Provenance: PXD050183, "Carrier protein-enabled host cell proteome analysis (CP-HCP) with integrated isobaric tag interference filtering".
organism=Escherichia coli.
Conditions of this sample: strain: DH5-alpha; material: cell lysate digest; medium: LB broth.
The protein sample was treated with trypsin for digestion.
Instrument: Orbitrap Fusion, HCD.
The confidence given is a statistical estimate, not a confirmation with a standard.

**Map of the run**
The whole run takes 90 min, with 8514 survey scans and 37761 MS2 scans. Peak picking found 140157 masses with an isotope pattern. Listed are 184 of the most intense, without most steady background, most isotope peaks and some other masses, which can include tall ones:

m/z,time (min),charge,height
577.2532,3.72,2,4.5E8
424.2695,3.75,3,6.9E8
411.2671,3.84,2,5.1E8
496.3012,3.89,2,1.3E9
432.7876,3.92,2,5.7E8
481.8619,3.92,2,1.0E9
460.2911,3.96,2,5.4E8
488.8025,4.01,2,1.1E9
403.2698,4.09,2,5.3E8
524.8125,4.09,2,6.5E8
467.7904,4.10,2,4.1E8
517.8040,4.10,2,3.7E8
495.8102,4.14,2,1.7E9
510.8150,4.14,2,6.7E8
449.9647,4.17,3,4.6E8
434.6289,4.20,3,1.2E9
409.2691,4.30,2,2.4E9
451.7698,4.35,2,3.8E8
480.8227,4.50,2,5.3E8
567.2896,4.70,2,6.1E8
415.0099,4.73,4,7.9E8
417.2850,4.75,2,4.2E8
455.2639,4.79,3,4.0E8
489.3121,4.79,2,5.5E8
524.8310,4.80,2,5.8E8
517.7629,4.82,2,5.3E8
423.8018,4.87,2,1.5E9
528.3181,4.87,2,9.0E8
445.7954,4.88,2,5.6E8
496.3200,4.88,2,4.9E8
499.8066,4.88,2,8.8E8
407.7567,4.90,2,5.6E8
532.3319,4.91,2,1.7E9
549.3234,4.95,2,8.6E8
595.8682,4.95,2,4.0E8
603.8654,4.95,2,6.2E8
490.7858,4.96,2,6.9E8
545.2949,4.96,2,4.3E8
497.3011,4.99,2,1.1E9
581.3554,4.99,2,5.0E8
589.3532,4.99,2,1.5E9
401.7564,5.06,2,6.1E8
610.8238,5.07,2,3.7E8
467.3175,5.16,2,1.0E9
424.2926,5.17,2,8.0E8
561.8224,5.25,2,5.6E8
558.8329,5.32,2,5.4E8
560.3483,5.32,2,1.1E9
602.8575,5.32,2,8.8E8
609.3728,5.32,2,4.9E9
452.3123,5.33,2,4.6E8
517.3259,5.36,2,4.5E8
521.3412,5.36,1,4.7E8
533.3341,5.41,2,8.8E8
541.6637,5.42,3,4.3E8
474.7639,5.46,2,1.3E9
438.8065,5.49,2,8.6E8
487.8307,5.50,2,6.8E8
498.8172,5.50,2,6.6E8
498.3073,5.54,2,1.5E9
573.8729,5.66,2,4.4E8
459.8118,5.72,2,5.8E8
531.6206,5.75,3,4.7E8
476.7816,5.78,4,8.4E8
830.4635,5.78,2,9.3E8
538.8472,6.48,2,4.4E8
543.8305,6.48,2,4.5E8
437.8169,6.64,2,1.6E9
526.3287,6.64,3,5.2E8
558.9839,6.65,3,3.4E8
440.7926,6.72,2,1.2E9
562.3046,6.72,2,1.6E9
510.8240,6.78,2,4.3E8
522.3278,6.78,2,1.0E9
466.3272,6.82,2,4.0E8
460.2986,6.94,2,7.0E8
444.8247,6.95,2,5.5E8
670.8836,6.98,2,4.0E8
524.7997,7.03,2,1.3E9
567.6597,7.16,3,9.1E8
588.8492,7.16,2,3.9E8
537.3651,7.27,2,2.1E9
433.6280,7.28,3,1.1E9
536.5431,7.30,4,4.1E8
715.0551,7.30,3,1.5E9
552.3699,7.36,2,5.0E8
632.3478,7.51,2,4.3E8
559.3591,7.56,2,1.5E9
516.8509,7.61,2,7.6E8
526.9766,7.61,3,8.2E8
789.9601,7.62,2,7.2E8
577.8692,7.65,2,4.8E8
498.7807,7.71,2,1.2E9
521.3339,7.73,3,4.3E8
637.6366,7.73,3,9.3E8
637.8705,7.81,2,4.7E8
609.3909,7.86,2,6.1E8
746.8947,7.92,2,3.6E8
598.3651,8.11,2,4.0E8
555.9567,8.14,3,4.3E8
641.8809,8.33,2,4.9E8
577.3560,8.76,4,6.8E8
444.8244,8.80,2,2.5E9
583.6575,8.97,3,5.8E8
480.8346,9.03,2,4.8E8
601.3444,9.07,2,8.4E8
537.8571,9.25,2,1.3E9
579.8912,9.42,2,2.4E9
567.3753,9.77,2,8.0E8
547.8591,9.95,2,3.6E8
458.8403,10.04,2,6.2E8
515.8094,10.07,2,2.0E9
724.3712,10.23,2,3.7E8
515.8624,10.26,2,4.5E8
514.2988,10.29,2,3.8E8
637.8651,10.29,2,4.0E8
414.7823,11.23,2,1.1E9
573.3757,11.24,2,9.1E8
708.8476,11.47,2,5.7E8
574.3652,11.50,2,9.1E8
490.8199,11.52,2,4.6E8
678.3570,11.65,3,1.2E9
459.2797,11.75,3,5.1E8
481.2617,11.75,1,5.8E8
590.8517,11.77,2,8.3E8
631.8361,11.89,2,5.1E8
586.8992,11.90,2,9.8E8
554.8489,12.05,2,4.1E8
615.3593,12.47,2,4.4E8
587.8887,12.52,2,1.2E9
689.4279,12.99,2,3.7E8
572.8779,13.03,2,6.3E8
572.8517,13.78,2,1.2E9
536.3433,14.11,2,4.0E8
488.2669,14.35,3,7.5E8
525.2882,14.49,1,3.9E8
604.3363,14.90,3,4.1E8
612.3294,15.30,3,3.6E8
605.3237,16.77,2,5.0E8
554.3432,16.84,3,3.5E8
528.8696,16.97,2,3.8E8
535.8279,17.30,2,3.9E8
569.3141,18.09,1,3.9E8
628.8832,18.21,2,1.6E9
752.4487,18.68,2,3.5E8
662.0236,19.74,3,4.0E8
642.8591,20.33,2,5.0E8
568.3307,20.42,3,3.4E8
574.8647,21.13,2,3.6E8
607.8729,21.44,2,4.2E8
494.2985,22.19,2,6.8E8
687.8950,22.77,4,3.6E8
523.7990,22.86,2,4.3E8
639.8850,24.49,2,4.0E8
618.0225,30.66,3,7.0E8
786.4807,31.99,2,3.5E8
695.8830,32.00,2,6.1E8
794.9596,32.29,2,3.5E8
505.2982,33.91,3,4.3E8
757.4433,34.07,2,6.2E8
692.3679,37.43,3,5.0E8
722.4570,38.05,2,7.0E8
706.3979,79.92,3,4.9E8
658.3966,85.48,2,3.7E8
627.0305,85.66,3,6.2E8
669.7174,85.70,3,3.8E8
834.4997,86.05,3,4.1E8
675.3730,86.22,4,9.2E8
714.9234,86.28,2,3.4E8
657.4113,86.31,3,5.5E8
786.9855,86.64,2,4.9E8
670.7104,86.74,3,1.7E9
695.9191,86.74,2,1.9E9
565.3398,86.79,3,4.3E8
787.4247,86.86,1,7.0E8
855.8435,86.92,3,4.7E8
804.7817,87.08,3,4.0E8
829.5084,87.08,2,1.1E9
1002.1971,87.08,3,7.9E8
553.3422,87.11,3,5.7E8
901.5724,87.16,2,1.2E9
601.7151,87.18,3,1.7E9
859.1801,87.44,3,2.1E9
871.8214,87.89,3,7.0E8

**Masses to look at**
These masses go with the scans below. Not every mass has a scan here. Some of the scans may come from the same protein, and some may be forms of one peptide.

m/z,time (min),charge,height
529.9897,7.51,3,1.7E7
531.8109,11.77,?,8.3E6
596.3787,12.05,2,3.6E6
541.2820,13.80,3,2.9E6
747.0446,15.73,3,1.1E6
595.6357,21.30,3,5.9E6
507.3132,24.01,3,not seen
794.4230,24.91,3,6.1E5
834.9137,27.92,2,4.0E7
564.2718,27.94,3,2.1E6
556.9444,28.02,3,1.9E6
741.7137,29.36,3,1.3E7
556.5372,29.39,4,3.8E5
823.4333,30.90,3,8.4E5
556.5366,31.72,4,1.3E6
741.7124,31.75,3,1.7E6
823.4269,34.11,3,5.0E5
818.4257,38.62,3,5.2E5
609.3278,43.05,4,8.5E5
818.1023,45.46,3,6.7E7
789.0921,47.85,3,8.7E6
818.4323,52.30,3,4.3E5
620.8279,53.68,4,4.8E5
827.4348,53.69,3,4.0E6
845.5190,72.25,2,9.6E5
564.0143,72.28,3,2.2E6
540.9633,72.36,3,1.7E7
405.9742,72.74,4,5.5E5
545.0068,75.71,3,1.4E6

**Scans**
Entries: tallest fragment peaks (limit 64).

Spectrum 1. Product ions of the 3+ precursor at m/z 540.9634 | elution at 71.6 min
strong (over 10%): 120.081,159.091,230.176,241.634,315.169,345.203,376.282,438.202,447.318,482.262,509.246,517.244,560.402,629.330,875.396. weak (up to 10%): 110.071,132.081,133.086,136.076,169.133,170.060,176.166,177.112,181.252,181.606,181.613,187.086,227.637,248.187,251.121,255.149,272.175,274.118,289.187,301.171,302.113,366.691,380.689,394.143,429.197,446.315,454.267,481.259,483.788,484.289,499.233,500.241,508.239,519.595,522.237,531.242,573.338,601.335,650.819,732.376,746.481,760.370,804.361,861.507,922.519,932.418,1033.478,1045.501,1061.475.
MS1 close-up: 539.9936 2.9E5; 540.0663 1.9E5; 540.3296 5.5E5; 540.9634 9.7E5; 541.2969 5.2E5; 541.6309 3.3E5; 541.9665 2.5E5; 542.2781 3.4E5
First choice: (+229.16)-DHFMDWLAK(+229.16) - very high
Annotated peaks: 110.071 imm(H) | 120.081 imm(F) | 159.091 imm(W) | 241.634 b2 2+ | 274.118 internal DW-CO | 302.113 internal DW | 315.169 b3 2+ | 345.203 b1 | 376.282 y1 | 380.689 b4 2+ | 429.197 b5-H2O 2+ | 438.202 b5 2+ | 447.318 y2 | 454.267 a2 | 482.262 b2 | 522.237 b6-H2O 2+ | 531.242 b6 2+ | 560.402 y3 | 601.335 a3 | 629.330 b3 | 732.376 a4 | 746.481 y4 | 760.370 b4 | 861.507 y5 | 875.396 b5 | 1033.478 a6 | 1061.475 b6

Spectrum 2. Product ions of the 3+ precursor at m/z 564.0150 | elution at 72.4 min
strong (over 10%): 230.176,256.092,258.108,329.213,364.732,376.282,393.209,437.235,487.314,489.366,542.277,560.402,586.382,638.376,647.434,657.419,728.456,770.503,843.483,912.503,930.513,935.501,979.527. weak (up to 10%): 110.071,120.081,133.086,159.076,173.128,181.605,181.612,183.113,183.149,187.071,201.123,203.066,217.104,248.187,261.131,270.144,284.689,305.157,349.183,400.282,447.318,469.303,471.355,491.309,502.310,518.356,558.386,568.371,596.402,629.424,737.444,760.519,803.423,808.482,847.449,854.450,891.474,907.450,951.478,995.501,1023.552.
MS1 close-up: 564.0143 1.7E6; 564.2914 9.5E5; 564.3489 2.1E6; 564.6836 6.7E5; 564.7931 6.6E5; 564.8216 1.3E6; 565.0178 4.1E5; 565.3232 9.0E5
First choice: (+229.16)-GLSVAADSLSAIK(+229.16) - very high
Annotated peaks: 159.076 internal SA | 173.128 internal LS-CO | 183.113 internal LS-H2O | 187.071 internal AD | 201.123 internal LS | 203.066 internal DS | 258.108 internal AAD | 376.282 y1 | 400.282 b2 | 469.303 b3-H2O | 471.355 y2-H2O | 487.314 b3 | 489.366 y2 | 558.386 a4 | 560.402 y3 | 568.371 b4-H2O | 586.382 b4 | 629.424 y4-H2O | 647.434 y4 | 657.419 b5 | 728.456 b6 | 760.519 y5 | 843.483 b7 | 912.503 b8-H2O | 930.513 b8

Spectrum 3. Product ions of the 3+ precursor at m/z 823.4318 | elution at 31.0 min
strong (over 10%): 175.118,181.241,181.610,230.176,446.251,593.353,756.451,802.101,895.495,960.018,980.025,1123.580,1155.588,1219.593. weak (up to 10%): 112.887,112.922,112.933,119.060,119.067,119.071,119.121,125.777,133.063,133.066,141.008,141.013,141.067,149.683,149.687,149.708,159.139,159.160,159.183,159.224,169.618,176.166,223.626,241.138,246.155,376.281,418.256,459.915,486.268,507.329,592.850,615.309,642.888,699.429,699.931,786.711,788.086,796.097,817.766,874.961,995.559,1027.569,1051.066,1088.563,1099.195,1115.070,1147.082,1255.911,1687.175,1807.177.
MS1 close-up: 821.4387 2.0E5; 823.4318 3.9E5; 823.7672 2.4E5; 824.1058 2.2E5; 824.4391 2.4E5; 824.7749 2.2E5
First choice: (+229.16)-SEPIK(+229.16)GDVLNYDEVM(+15.99)ER - very high
Annotated peaks: 175.118 y1 | 418.256 a2 | 446.251 b2 | 486.268 y4-CH4SO | 507.329 b5 2+ | 593.353 b7 2+ | 642.888 b8 2+ | 699.429 b9 2+ | 699.931 b9 2+ isotope | 756.451 b10 2+ | 802.101 precursor-CH4SO 3+ | 817.766 precursor-NH3 3+ | 895.495 b12 2+ | 960.018 b13 2+

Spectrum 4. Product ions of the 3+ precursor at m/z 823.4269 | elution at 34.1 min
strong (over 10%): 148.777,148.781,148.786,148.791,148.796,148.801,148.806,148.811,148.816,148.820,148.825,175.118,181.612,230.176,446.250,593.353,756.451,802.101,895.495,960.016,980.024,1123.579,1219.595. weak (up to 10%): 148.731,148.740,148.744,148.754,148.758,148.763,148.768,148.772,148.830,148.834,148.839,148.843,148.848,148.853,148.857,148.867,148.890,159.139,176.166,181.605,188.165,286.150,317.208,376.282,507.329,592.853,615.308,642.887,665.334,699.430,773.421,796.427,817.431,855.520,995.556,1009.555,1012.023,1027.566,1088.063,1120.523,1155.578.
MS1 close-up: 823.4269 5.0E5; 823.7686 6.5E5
Same precursor as scan 3, but 3 min later. The peaks in common include that scan's b5 2+, b7 2+, b8 2+, b9 2+, b10 2+, b12 2+, b13 2+ and y1.
First choice: (+229.16)-SEPIK(+229.16)GDVLNYDEVM(+15.99)ER - high
Annotated peaks: 175.118 y1 | 286.150 y2-H2O | 317.208 b1 | 446.250 b2 | 507.329 b5 2+ | 593.353 b7 2+ | 642.887 b8 2+ | 699.430 b9 2+ | 756.451 b10 2+ | 802.101 precursor-CH4SO 3+ | 817.431 precursor-H2O 3+ | 895.495 b12 2+ | 960.016 b13 2+ | 980.024 y15-CH4SO 2+ | 1009.555 b14 2+ | 1012.023 y15 2+

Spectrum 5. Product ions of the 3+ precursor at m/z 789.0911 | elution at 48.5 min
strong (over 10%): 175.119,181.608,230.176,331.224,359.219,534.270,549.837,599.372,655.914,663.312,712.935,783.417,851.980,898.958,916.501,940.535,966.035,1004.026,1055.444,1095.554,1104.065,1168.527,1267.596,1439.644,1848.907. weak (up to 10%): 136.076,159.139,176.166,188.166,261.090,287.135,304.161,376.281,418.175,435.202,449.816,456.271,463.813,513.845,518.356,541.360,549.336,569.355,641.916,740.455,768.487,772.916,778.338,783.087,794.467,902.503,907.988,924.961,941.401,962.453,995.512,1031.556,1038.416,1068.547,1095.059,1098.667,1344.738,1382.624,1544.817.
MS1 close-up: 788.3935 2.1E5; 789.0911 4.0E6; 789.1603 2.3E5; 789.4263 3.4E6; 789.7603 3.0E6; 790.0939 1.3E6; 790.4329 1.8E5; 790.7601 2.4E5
First choice: (+229.16)-EPIK(+229.16)GDVLNYDEVMER - very high
Annotated peaks: 136.076 imm(Y) | 175.119 y1 | 261.090 internal ME | 287.135 y2-NH3 | 304.161 y2 | 331.224 a1 | 359.219 b1 | 418.175 y3-NH3 | 435.202 y3 | 456.271 b2 | 463.813 b4 2+ | 534.270 y4 | 541.360 a3 | 549.837 b6 2+ | 569.355 b3 | 599.372 b7 2+ | 655.914 b8 2+ | 663.312 y5 | 712.935 b9 2+ | 740.455 internal PIK(+229.16)GD | 778.338 y6 | 783.087 precursor-H2O 3+ | 783.417 precursor-NH3 3+ | 794.467 b10 2+ | 851.980 b11 2+ | 898.958 y13 2+ | 907.988 b12-NH3 2+ | 916.501 b12 2+ | 941.401 y7 | 966.035 b13 2+ | 995.512 y15-NH3 2+ | 1004.026 y15 2+ | 1031.556 b14 2+ | 1038.416 y8-NH3 | 1055.444 y8 | 1098.667 b6 | 1168.527 y9 | 1267.596 y10 | 1382.624 y11 | 1439.644 y12

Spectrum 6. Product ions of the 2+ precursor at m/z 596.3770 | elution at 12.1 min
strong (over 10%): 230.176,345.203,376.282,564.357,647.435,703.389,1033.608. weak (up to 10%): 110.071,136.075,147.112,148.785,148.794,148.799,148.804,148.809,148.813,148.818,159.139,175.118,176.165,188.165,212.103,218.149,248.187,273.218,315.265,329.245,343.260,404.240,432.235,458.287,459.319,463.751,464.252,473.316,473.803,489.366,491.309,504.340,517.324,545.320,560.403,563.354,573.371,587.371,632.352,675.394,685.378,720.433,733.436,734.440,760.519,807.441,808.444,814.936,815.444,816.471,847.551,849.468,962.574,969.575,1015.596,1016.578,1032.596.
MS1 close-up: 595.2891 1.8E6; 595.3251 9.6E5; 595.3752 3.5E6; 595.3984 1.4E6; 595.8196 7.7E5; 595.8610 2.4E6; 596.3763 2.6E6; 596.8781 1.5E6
Relative to scan 2, the neutral mass is about 498.28 Da lighter. The peaks in common include scan 2's y1, y2, y3, y4 and y5. Moved by the same mass: that scan's b7 to 345.203 (b1 here), b8 to 432.235 (b2 here).
First choice: (+229.16)-DSLSAIK(+229.16) - very high
Annotated peaks: 345.203 b1 | 376.282 y1 | 404.240 a2 | 432.235 b2 | 489.366 y2 | 517.324 a3 | 545.320 b3 | 560.403 y3 | 587.371 precursor-H2O 2+ | 632.352 b4 | 647.435 y4 | 675.394 a5 | 685.378 b5-H2O | 703.389 b5 | 760.519 y5 | 816.471 b6 | 847.551 y6

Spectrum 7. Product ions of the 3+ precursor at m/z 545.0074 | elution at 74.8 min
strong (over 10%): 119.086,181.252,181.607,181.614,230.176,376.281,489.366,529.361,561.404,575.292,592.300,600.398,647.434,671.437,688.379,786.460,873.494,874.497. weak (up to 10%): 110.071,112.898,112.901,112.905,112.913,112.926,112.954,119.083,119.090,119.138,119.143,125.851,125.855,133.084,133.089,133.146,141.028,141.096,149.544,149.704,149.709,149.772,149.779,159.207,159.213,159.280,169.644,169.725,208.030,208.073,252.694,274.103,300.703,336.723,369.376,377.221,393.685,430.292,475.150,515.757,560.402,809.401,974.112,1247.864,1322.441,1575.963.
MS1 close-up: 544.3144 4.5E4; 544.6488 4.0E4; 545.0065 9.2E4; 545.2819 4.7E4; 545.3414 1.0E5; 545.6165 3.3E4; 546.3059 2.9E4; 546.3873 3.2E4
Against scan 2, this peptide measures about 57.02 Da lighter. Shared peaks include scan 2's y1, y2, y3 and y4. Shifted by that mass: that scan's b3 to 430.292 (b2 here), b4 to 529.361 (b3 here), b5 to 600.398 (b4 here), b6 to 671.437 (b5 here), b7 to 786.460 (b6 here).
First choice: (+229.16)-LSVAADSLSAIK(+229.16) - very high
Annotated peaks: 376.281 y1 | 430.292 b2 | 489.366 y2 | 529.361 b3 | 560.402 y3 | 600.398 b4 | 647.434 y4 | 671.437 b5 | 786.460 b6 | 873.494 b7 | 874.497 b7 isotope

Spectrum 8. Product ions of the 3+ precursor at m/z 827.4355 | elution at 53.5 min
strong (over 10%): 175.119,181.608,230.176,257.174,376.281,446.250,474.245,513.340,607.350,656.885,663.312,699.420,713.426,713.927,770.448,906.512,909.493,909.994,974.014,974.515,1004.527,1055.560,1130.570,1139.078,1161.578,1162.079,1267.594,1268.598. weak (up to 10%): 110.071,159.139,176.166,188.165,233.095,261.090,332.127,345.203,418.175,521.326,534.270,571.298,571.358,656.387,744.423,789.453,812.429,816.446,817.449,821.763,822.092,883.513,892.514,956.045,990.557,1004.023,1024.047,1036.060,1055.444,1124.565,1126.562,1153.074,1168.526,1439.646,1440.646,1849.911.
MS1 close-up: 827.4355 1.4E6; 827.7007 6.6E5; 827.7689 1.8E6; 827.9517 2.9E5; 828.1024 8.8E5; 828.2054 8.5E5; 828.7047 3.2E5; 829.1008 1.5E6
Relative to scan 5, this peptide measures about 115.03 Da heavier. The peaks in common include that scan's y1, y4, y5, y8, y9, y10, y12 and y15 2+. Moved by the same mass, divided by the ion's charge: scan 5's b1 to 474.245 (b2 here), b2 to 571.298 (b3 here), b4 2+ to 521.326 (b5 2+ here), b6 2+ to 607.350 (b7 2+ here), b7 2+ to 656.885 (b8 2+ here).
First choice: (+229.16)-S(+27.99)EPIK(+229.16)GDVLNYDEVMER - high
Annotated peaks: 175.119 y1 | 345.203 b1 | 418.175 y3-NH3 | 446.250 a2 | 474.245 b2 | 521.326 b5 2+ | 534.270 y4 | 571.298 b3 | 607.350 b7 2+ | 656.885 b8 2+ | 663.312 y5 | 713.426 b9 2+ | 713.927 b9 2+ isotope | 770.448 b10 2+ | 821.763 precursor-NH3 3+ | 822.092 precursor-NH3 3+ isotope | 909.493 b12 2+ | 909.994 b12 2+ isotope | 974.014 b13 2+ | 974.515 b13 2+ isotope | 1004.023 y15 2+ | 1055.444 y8 | 1168.526 y9 | 1267.594 y10 | 1268.598 y10 isotope | 1439.646 y12 | 1440.646 y12 isotope

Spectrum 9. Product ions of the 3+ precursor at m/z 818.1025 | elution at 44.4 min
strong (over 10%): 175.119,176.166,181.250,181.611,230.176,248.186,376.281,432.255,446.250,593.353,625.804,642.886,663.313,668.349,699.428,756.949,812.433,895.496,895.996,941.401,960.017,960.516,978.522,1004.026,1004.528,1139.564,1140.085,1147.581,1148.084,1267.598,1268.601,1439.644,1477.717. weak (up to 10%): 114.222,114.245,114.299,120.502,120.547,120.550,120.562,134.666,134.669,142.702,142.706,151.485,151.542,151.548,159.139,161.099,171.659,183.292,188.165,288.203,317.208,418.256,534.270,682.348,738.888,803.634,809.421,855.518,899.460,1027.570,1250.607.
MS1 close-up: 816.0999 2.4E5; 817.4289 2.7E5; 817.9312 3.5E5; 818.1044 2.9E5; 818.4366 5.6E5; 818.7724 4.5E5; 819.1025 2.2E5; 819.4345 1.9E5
Against scan 4, this peptide measures about 15.97 Da lighter. The peaks in common include that scan's b1, b2, b7 2+, b8 2+, b9 2+, b12 2+, b13 2+ and y1. Moved by the same mass, divided by the ion's charge: that scan's y15 2+ to 1004.026.
First choice: (+229.16)-SEPIK(+229.16)GDVLNYDEVMER - very high
Annotated peaks: 175.119 y1 | 317.208 b1 | 418.256 a2 | 446.250 b2 | 534.270 y4 | 593.353 b7 2+ | 642.886 b8 2+ | 663.313 y5 | 699.428 b9 2+ | 812.433 precursor-NH3 3+ | 895.496 b12 2+ | 895.996 b12 2+ isotope | 941.401 y7 | 960.017 b13 2+ | 960.516 b13 2+ isotope | 1004.026 y15 2+ | 1004.528 y15 2+ isotope | 1267.598 y10 | 1268.601 y10 isotope | 1439.644 y12

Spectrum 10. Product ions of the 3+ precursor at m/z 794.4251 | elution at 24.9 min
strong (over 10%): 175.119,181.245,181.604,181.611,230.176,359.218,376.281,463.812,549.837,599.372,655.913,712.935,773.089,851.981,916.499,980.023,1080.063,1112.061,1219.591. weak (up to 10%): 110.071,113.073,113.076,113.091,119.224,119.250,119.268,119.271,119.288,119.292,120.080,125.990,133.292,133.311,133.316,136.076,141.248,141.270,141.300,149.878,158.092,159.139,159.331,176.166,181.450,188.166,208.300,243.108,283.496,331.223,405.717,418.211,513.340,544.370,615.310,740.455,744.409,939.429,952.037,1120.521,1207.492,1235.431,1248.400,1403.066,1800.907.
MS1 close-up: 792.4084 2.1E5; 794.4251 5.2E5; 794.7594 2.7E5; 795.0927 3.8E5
Against scan 5, the neutral mass is about 16.00 Da heavier. Shared peaks include scan 5's b4 2+, b6 2+, b7 2+, b8 2+, b9 2+, b11 2+, b12 2+ and y1.
First choice: (+229.16)-EPIK(+229.16)GDVLNYDEVM(+15.99)ER - very high
Annotated peaks: 136.076 imm(Y) | 158.092 y1-NH3 | 175.119 y1 | 331.223 a1 | 359.218 b1 | 463.812 b4 2+ | 549.837 b6 2+ | 599.372 b7 2+ | 615.310 y5-CH4SO | 655.913 b8 2+ | 712.935 b9 2+ | 740.455 internal PIK(+229.16)GD | 773.089 precursor-CH4SO 3+ | 851.981 b11 2+ | 916.499 b12 2+

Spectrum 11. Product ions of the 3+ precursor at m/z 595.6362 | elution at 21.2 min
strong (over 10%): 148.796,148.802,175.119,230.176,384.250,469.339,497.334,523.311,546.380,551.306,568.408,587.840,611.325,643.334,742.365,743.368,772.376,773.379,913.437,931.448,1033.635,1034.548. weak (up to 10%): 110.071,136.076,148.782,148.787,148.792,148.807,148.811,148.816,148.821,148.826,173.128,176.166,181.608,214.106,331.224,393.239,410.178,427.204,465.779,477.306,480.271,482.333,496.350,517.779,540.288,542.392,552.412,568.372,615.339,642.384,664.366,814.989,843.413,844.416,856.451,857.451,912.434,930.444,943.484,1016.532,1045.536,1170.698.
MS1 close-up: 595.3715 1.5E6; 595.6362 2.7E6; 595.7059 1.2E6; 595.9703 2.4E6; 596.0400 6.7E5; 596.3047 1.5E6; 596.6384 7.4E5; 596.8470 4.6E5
First choice: (+229.16)-YSYEASLMALHDR - very high
Annotated peaks: 110.071 imm(H) | 136.076 imm(Y) | 175.119 y1 | 214.106 y3 2+ | 393.239 b1 | 410.178 y3-NH3 | 427.204 y3 | 480.271 b2 | 540.288 y4 | 611.325 y5 | 615.339 a3 | 643.334 b3 | 742.365 y6 | 772.376 b4 | 843.413 b5 | 912.434 b6-H2O | 930.444 b6

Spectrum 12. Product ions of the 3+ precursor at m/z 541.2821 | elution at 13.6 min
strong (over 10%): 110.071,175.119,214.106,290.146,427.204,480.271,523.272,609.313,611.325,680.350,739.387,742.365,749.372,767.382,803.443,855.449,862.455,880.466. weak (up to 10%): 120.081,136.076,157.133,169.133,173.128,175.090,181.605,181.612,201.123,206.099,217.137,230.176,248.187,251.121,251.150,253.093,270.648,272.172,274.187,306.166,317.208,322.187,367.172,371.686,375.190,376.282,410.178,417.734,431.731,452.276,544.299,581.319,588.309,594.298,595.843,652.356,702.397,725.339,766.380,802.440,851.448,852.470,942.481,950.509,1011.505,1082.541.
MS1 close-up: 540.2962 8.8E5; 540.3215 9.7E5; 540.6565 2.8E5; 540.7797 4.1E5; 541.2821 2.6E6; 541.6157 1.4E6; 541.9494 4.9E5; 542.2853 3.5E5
Relative to scan 11, this peptide measures about 163.06 Da lighter. The peaks in common include that scan's y1, y3, y3 2+, y5 and y6. Shifted by that mass: that scan's b4 to 609.313 (b3 here), b5 to 680.350 (b4 here), b6 to 767.382 (b5 here).
First choice: (+229.16)-SYEASLMALHDR - very high
Annotated peaks: 110.071 imm(H) | 136.076 imm(Y) | 173.128 internal SL-CO | 175.119 y1 | 201.123 internal SL | 214.106 y3 2+ | 251.150 internal LH | 253.093 internal HD | 270.648 y4 2+ | 290.146 y2 | 306.166 y5 2+ | 322.187 internal ALH | 371.686 y6 2+ | 410.178 y3-NH3 | 427.204 y3 | 581.319 a3 | 594.298 y5-NH3 | 609.313 b3 | 611.325 y5 | 680.350 b4 | 725.339 y6-NH3 | 742.365 y6 | 749.372 b5-H2O | 767.382 b5 | 852.470 a6 | 855.449 y7 | 862.455 b6-H2O | 880.466 b6 | 942.481 y8 | 1011.505 b7 | 1082.541 b8

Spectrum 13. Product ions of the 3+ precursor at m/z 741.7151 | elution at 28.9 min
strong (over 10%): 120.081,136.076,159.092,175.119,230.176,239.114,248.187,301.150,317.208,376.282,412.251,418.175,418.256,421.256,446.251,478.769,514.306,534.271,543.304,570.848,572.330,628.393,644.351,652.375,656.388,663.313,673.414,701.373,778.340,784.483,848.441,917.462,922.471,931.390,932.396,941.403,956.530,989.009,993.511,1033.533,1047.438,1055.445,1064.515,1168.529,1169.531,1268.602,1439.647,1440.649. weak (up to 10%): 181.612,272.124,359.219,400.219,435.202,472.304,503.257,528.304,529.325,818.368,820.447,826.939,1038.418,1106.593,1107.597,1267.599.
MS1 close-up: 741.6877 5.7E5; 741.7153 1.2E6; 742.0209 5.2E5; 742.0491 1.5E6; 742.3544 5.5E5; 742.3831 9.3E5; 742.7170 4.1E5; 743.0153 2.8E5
Against scan 9, this peptide measures about 229.16 Da lighter. The peaks in common include that scan's y1, y4, y5, y7, y10 and y12. Shifted by that mass, divided by the ion's charge: scan 9's b7 2+ to 478.769, b8 2+ to 528.304.
First choice: SEPIK(+229.16)GDVLNYDEVMER - very high
Annotated peaks: 136.076 imm(Y) | 175.119 y1 | 272.124 internal GDV | 412.251 b6-H2O 2+ | 418.175 y3-NH3 | 421.256 b6 2+ | 435.202 y3 | 478.769 b7 2+ | 528.304 b8 2+ | 534.271 y4 | 663.313 y5 | 778.340 y6 | 784.483 b5 | 941.403 y7 | 956.530 b7 | 1038.418 y8-NH3 | 1055.445 y8 | 1168.529 y9 | 1169.531 y9 isotope | 1267.599 y10 | 1268.602 y10 isotope | 1439.647 y12 | 1440.649 y12 isotope

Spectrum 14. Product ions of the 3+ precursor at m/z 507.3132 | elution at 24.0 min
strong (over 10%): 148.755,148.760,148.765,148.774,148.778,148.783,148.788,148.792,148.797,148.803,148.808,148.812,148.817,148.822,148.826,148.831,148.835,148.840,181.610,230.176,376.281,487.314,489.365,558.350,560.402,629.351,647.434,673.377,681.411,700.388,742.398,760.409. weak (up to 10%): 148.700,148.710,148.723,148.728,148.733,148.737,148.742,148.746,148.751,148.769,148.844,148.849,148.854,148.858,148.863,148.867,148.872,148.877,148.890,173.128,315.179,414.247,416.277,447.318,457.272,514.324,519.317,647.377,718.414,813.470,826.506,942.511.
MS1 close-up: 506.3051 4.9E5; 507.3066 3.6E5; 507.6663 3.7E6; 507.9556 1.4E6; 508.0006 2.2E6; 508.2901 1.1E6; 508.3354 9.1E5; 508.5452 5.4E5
Against scan 7, the neutral mass is about 113.08 Da lighter. Recurring here: scan 7's y1, y2, y3 and y4. Shifted by that mass: that scan's b3 to 416.277 (b2 here), b4 to 487.314 (b3 here), b5 to 558.350 (b4 here), b6 to 673.377 (b5 here), b7 to 760.409 (b6 here).
First choice: (+229.16)-SVAADSLSAIK(+229.16) - very high
Annotated peaks: 376.281 y1 | 416.277 b2 | 487.314 b3 | 489.365 y2 | 558.350 b4 | 560.402 y3 | 647.434 y4 | 673.377 b5 | 742.398 b6-H2O | 760.409 b6 | 942.511 b8-H2O

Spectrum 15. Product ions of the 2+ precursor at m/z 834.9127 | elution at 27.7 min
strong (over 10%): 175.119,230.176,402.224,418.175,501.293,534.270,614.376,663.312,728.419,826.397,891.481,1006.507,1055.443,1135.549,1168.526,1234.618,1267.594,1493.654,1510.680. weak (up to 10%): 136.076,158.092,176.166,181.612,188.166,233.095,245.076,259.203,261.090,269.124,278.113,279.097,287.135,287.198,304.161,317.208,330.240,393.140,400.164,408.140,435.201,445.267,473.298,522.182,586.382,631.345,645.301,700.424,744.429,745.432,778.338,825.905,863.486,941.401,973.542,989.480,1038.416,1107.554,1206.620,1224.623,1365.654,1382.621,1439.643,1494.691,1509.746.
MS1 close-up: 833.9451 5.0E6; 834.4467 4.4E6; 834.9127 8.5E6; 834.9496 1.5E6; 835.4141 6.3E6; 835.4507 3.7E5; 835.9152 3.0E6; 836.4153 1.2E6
Relative to scan 13, this peptide measures about 554.31 Da lighter. Recurring here: that scan's y3, y4, y5, y6, y7, y8, y9 and y10.
First choice: (+229.16)-GDVLNYDEVMER - very high
Annotated peaks: 136.076 imm(Y) | 158.092 y1-NH3 | 175.119 y1 | 233.095 internal ME-CO | 245.076 internal DE | 261.090 internal ME | 278.113 internal NY | 279.097 internal YD | 287.135 y2-NH3 | 304.161 y2 | 393.140 internal NYD | 408.140 internal YDE | 418.175 y3-NH3 | 435.201 y3 | 473.298 a3 | 501.293 b3 | 522.182 internal NYDE | 534.270 y4 | 614.376 b4 | 645.301 y5-H2O | 663.312 y5 | 728.419 b5 | 778.338 y6 | 825.905 precursor-H2O 2+ | 826.397 precursor-NH3 2+ | 863.486 a6 | 891.481 b6 | 941.401 y7 | 989.480 b7-NH3 | 1006.507 b7 | 1038.416 y8-NH3 | 1055.443 y8 | 1107.554 a8 | 1135.549 b8 | 1168.526 y9 | 1206.620 a9 | 1234.618 b9 | 1267.594 y10 | 1365.654 b10 | 1382.621 y11 | 1494.691 b11

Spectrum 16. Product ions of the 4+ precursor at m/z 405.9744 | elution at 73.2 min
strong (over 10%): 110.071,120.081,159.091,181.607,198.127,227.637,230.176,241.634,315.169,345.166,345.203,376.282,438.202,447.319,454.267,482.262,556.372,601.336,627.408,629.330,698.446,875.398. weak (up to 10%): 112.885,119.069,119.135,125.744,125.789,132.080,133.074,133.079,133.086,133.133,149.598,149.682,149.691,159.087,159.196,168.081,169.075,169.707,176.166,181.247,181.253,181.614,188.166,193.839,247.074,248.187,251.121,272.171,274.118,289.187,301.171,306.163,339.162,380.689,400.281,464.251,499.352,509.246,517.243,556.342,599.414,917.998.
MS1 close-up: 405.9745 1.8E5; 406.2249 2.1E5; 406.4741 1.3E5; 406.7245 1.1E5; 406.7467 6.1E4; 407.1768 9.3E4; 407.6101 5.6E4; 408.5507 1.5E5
Same neutral mass as scan 1, at another charge, but 2 min later. Shared peaks include that scan's b2 2+, b3, b3 2+, b4 2+, b5, b5 2+, y1 and y2.
First choice: (+229.16)-DHFMDWLAK(+229.16) - very high
Annotated peaks: 110.071 imm(H) | 120.081 imm(F) | 159.091 imm(W) | 241.634 b2 2+ | 306.163 b3-H2O 2+ | 315.169 b3 2+ | 345.203 b1 | 376.282 y1 | 380.689 b4 2+ | 438.202 b5 2+ | 447.319 y2 | 454.267 a2 | 464.251 b2-H2O | 482.262 b2 | 601.336 a3 | 629.330 b3 | 875.398 b5

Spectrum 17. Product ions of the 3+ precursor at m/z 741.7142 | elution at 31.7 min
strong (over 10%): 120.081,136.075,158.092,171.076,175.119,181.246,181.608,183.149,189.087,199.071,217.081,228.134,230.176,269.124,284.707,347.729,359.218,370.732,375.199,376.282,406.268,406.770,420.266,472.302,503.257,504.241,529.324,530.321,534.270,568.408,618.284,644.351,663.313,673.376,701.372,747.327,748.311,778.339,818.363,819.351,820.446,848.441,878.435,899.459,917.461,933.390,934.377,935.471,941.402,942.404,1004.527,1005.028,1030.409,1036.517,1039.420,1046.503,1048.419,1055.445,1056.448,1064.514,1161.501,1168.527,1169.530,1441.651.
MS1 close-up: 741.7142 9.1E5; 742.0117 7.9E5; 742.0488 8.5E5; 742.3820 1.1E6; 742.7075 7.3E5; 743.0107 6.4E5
Same precursor as scan 13, but 3 min later. Shared peaks include scan 13's y1, y4, y5, y6, y7, y8 and y9.
First choice: SEPIK(+229.16)GDVLNYDEVMER - very high
Annotated peaks: 136.075 imm(Y) | 158.092 y1-NH3 | 175.119 y1 | 189.087 a2 | 199.071 b2-H2O | 217.081 b2 | 534.270 y4 | 663.313 y5 | 778.339 y6 | 941.402 y7 | 1055.445 y8 | 1056.448 y8 isotope | 1168.527 y9

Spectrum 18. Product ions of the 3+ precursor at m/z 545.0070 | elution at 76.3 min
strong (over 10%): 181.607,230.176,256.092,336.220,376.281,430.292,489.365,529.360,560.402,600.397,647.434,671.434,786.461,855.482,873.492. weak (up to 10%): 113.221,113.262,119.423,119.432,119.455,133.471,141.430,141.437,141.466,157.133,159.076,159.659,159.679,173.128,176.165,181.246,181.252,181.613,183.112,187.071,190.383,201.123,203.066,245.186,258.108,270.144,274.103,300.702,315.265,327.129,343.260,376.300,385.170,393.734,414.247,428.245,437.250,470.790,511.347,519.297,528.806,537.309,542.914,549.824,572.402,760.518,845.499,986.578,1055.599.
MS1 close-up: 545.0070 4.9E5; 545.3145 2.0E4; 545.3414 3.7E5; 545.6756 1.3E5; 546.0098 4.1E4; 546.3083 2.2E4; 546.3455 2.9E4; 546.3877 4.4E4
Same precursor as scan 7, but 2 min later. Recurring here: that scan's b4, b5, b6, b7, y1, y2, y3 and y4.
First choice: (+229.16)-LSVAADSLSAIK(+229.16) - very high
Annotated peaks: 159.076 internal SA | 245.186 y2 2+ | 274.103 internal ADS | 315.265 a1 | 343.260 b1 | 376.281 y1 | 430.292 b2 | 489.365 y2 | 511.347 b3-H2O | 529.360 b3 | 560.402 y3 | 572.402 a4 | 600.397 b4 | 647.434 y4 | 671.434 b5 | 760.518 y5 | 786.461 b6 | 845.499 a7 | 855.482 b7-H2O | 873.492 b7 | 986.578 b8 | 1055.599 b9-H2O

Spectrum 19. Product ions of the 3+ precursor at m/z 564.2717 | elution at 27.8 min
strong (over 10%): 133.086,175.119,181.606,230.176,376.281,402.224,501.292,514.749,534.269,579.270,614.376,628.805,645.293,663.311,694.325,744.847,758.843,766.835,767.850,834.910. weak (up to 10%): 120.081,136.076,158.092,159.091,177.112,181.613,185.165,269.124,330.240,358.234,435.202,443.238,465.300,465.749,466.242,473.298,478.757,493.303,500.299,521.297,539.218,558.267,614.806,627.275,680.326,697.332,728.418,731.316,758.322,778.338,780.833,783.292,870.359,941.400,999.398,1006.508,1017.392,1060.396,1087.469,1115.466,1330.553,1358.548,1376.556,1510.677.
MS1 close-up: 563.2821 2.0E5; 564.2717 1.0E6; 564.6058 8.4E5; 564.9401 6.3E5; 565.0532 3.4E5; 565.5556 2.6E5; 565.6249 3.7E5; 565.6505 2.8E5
Compared with scan 15, this peptide measures about 21.98 Da heavier. Shared peaks include scan 15's b3, b4, b5, y1, y3, y4 and y5.
First choice: (+229.16)-GDVLNYDEVMER and a sodium ion in place of a proton (+21.982 Da), position not fixed by the fragments - high
Annotated peaks: 136.076 imm(Y) | 158.092 y1-NH3 | 175.119 y1 | 402.224 b2 | 435.202 y3 | 473.298 a3 | 501.292 b3 | 534.269 y4 | 539.218 y8 2+ | 558.267 precursor-H2O 3+ | 614.376 b4 | 645.293 y10 2+ | 663.311 y5 | 728.418 b5 | 783.292 y6-NH3 | 1060.396 y8-NH3

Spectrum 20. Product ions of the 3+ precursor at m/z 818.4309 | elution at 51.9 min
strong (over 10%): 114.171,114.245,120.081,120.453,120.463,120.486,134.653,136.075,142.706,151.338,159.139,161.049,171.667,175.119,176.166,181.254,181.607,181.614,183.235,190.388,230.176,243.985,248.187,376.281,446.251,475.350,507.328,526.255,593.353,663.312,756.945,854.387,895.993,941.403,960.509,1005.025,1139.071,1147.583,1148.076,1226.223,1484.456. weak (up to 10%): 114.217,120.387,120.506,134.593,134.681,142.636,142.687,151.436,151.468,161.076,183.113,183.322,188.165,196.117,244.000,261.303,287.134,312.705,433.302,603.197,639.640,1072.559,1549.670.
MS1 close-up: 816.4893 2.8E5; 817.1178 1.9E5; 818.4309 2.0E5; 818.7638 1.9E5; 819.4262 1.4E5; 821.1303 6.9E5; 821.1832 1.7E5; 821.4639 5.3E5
Compared with scan 9, the neutral mass is about 0.99 Da heavier. The peaks in common include that scan's b2, b7 2+, y1, y5 and y7. Moved by the same mass, divided by the ion's charge: that scan's b12 2+ to 895.993, b13 2+ to 960.509.
First choice: (+229.16)-SEPIK(+229.16)GDVLN(+0.98)YDEVMER - moderate
Annotated peaks: 136.075 imm(Y) | 175.119 y1 | 287.134 y2-NH3 | 446.251 b2 | 507.328 b5 2+ | 593.353 b7 2+ | 663.312 y5 | 756.945 b10 2+ | 895.993 b12 2+ | 941.403 y7 | 960.509 b13 2+

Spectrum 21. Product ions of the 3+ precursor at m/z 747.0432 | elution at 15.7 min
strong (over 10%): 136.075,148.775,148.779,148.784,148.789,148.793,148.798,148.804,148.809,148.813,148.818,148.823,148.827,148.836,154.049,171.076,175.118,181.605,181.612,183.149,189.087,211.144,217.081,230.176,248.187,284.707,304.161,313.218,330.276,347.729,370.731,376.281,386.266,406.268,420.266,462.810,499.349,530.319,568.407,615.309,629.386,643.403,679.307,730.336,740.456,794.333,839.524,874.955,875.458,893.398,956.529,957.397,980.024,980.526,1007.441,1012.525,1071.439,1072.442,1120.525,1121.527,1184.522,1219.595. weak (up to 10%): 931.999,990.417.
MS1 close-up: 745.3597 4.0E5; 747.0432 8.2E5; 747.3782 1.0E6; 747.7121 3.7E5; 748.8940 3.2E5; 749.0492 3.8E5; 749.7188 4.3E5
Compared with scan 13, this peptide measures about 15.98 Da heavier. The peaks in common include scan 13's b7 and y1. Shifted by that mass: that scan's y5 to 679.307, y6 to 794.333, y7 to 957.397, y8 to 1071.439, y9 to 1184.522.
First choice: SEPIK(+229.16)GDVLNYDEVM(+15.99)ER - high
Annotated peaks: 136.075 imm(Y) | 175.118 y1 | 189.087 a2 | 217.081 b2 | 304.161 y2 | 615.309 y5-CH4SO | 679.307 y5 | 730.336 y6-CH4SO | 794.333 y6 | 893.398 y7-CH4SO | 956.529 b7 | 957.397 y7 | 1007.441 y8-CH4SO | 1071.439 y8 | 1072.442 y8 isotope | 1120.525 y9-CH4SO | 1121.527 y9-CH4SO isotope | 1184.522 y9 | 1219.595 y10-CH4SO

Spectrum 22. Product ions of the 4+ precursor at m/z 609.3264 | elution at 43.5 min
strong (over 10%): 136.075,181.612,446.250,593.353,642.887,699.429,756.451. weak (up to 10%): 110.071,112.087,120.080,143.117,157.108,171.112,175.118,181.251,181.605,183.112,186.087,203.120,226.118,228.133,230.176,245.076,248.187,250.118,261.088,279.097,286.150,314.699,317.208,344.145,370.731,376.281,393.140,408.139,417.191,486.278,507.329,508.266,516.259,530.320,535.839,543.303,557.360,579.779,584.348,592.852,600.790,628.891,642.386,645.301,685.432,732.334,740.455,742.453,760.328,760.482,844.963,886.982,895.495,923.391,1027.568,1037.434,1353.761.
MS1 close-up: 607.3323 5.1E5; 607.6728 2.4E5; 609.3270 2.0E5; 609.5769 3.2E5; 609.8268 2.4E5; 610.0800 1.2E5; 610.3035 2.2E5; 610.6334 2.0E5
Relative to scan 9, this peptide measures about 18.01 Da lighter. Recurring here: scan 9's b1, b2, b7 2+, b8 2+, b9 2+, b12 2+ and y1. Shifted by that mass: that scan's y4 to 516.259, y5 to 645.301, y7 to 923.391.
First choice: (+229.16)-SEPIK(+229.16)GDVLNYDEVME(-18.01)R - high
Annotated peaks: 112.087 imm(R-NH3) | 136.075 imm(Y) | 157.108 y1-H2O | 175.118 y1 | 228.133 internal LN | 245.076 internal DE | 250.118 y4-NH3 2+ | 279.097 internal YD | 286.150 y2 | 317.208 b1 | 344.145 internal DEV | 393.140 internal NYD | 417.191 y3 | 446.250 b2 | 507.329 b5 2+ | 516.259 y4 | 530.320 internal K(+229.16)GD | 535.839 b6 2+ | 543.303 b3 | 584.348 b7-H2O 2+ | 593.353 b7 2+ | 642.887 b8 2+ | 645.301 y5 | 699.429 b9 2+ | 740.455 internal PIK(+229.16)GD | 756.451 b10 2+ | 760.328 y6 | 886.982 b12-NH3 2+ | 895.495 b12 2+ | 923.391 y7 | 1037.434 y8

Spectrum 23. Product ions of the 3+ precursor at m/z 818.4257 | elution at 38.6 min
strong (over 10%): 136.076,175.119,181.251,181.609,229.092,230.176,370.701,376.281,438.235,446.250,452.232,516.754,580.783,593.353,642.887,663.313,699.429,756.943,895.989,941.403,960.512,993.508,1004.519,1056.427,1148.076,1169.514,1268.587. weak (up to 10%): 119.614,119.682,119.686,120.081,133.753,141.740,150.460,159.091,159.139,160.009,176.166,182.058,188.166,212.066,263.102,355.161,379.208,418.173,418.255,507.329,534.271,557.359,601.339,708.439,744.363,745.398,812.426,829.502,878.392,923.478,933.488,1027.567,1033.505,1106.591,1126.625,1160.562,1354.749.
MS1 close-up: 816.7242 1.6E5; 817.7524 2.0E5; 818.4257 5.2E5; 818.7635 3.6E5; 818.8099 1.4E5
Against scan 9, this peptide measures about 0.97 Da heavier. Recurring here: that scan's b2, b7 2+, b8 2+, b9 2+, y1, y4, y5 and y7. Shifted by that mass, divided by the ion's charge: that scan's b12 2+ to 895.989, b13 2+ to 960.512, y10 to 1268.587, y15 2+ to 1004.519.
First choice: (+229.16)-SEPIK(+229.16)GDVLN(+0.98)YDEVMER - very high
Annotated peaks: 136.076 imm(Y) | 175.119 y1 | 418.173 y3-NH3 | 418.255 a2 | 446.250 b2 | 507.329 b5 2+ | 534.271 y4 | 593.353 b7 2+ | 642.887 b8 2+ | 663.313 y5 | 699.429 b9 2+ | 756.943 b10 2+ | 812.426 precursor-H2O 3+ | 895.989 b12 2+ | 941.403 y7 | 960.512 b13 2+ | 1004.519 y15 2+ | 1056.427 y8 | 1169.514 y9 | 1268.587 y10

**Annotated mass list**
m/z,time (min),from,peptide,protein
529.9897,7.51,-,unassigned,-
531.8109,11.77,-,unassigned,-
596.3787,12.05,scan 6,(+229.16)-DSLSAIK(+229.16),pflB (or a close relative)
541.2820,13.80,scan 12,(+229.16)-SYEASLMALHDR,pflB (or a close relative)
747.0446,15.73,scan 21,SEPIK(+229.16)GDVLNYDEVM(+15.99)ER,pflB
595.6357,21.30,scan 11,(+229.16)-YSYEASLMALHDR,pflB (or a close relative)
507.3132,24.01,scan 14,(+229.16)-SVAADSLSAIK(+229.16),pflB
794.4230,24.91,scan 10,(+229.16)-EPIK(+229.16)GDVLNYDEVM(+15.99)ER,pflB
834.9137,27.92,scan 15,(+229.16)-GDVLNYDEVMER,pflB
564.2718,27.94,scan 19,(+229.16)-GDVLNYDEVMER with a sodium ion in place of a proton (+21.982 Da); the site is not settled,pflB
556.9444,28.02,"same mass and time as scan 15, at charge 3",(+229.16)-GDVLNYDEVMER,pflB
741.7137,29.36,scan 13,SEPIK(+229.16)GDVLNYDEVMER,pflB
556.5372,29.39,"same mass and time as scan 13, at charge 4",SEPIK(+229.16)GDVLNYDEVMER,pflB
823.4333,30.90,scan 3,(+229.16)-SEPIK(+229.16)GDVLNYDEVM(+15.99)ER,pflB
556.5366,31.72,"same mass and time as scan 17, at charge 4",SEPIK(+229.16)GDVLNYDEVMER,pflB
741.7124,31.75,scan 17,SEPIK(+229.16)GDVLNYDEVMER,pflB
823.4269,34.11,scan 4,(+229.16)-SEPIK(+229.16)GDVLNYDEVM(+15.99)ER,pflB
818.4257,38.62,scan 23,(+229.16)-SEPIK(+229.16)GDVLN(+0.98)YDEVMER,pflB
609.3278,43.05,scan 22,(+229.16)-SEPIK(+229.16)GDVLNYDEVME(-18.01)R,pflB
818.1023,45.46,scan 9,(+229.16)-SEPIK(+229.16)GDVLNYDEVMER,pflB
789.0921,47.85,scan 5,(+229.16)-EPIK(+229.16)GDVLNYDEVMER,pflB
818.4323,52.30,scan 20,(+229.16)-SEPIK(+229.16)GDVLN(+0.98)YDEVMER (uncertain),"pflB, if the peptide is right"
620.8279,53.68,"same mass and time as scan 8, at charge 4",(+229.16)-S(+27.99)EPIK(+229.16)GDVLNYDEVMER,pflB
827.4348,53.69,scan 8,(+229.16)-S(+27.99)EPIK(+229.16)GDVLNYDEVMER,pflB
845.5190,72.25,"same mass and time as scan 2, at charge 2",(+229.16)-GLSVAADSLSAIK(+229.16),pflB
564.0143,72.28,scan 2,(+229.16)-GLSVAADSLSAIK(+229.16),pflB
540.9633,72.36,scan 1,(+229.16)-DHFMDWLAK(+229.16),pflB
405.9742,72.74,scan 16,(+229.16)-DHFMDWLAK(+229.16),pflB
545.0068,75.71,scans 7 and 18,(+229.16)-LSVAADSLSAIK(+229.16),pflB

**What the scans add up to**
- Scans 1, 2, 3, 4, 5, 6, 7, 8, 9, 10, 11, 12, 13, 14, 15, 16, 17, 18, 19, 21, 22 and 23: 10 peptides of Formate acetyltransferase 1 (pflB, P09373). These scans cover residues 463-479, 481-489, 505-517 and 529-541 of its 760 residues. 3 of the peptides could also come from a close relative. Scan 20 may belong here too.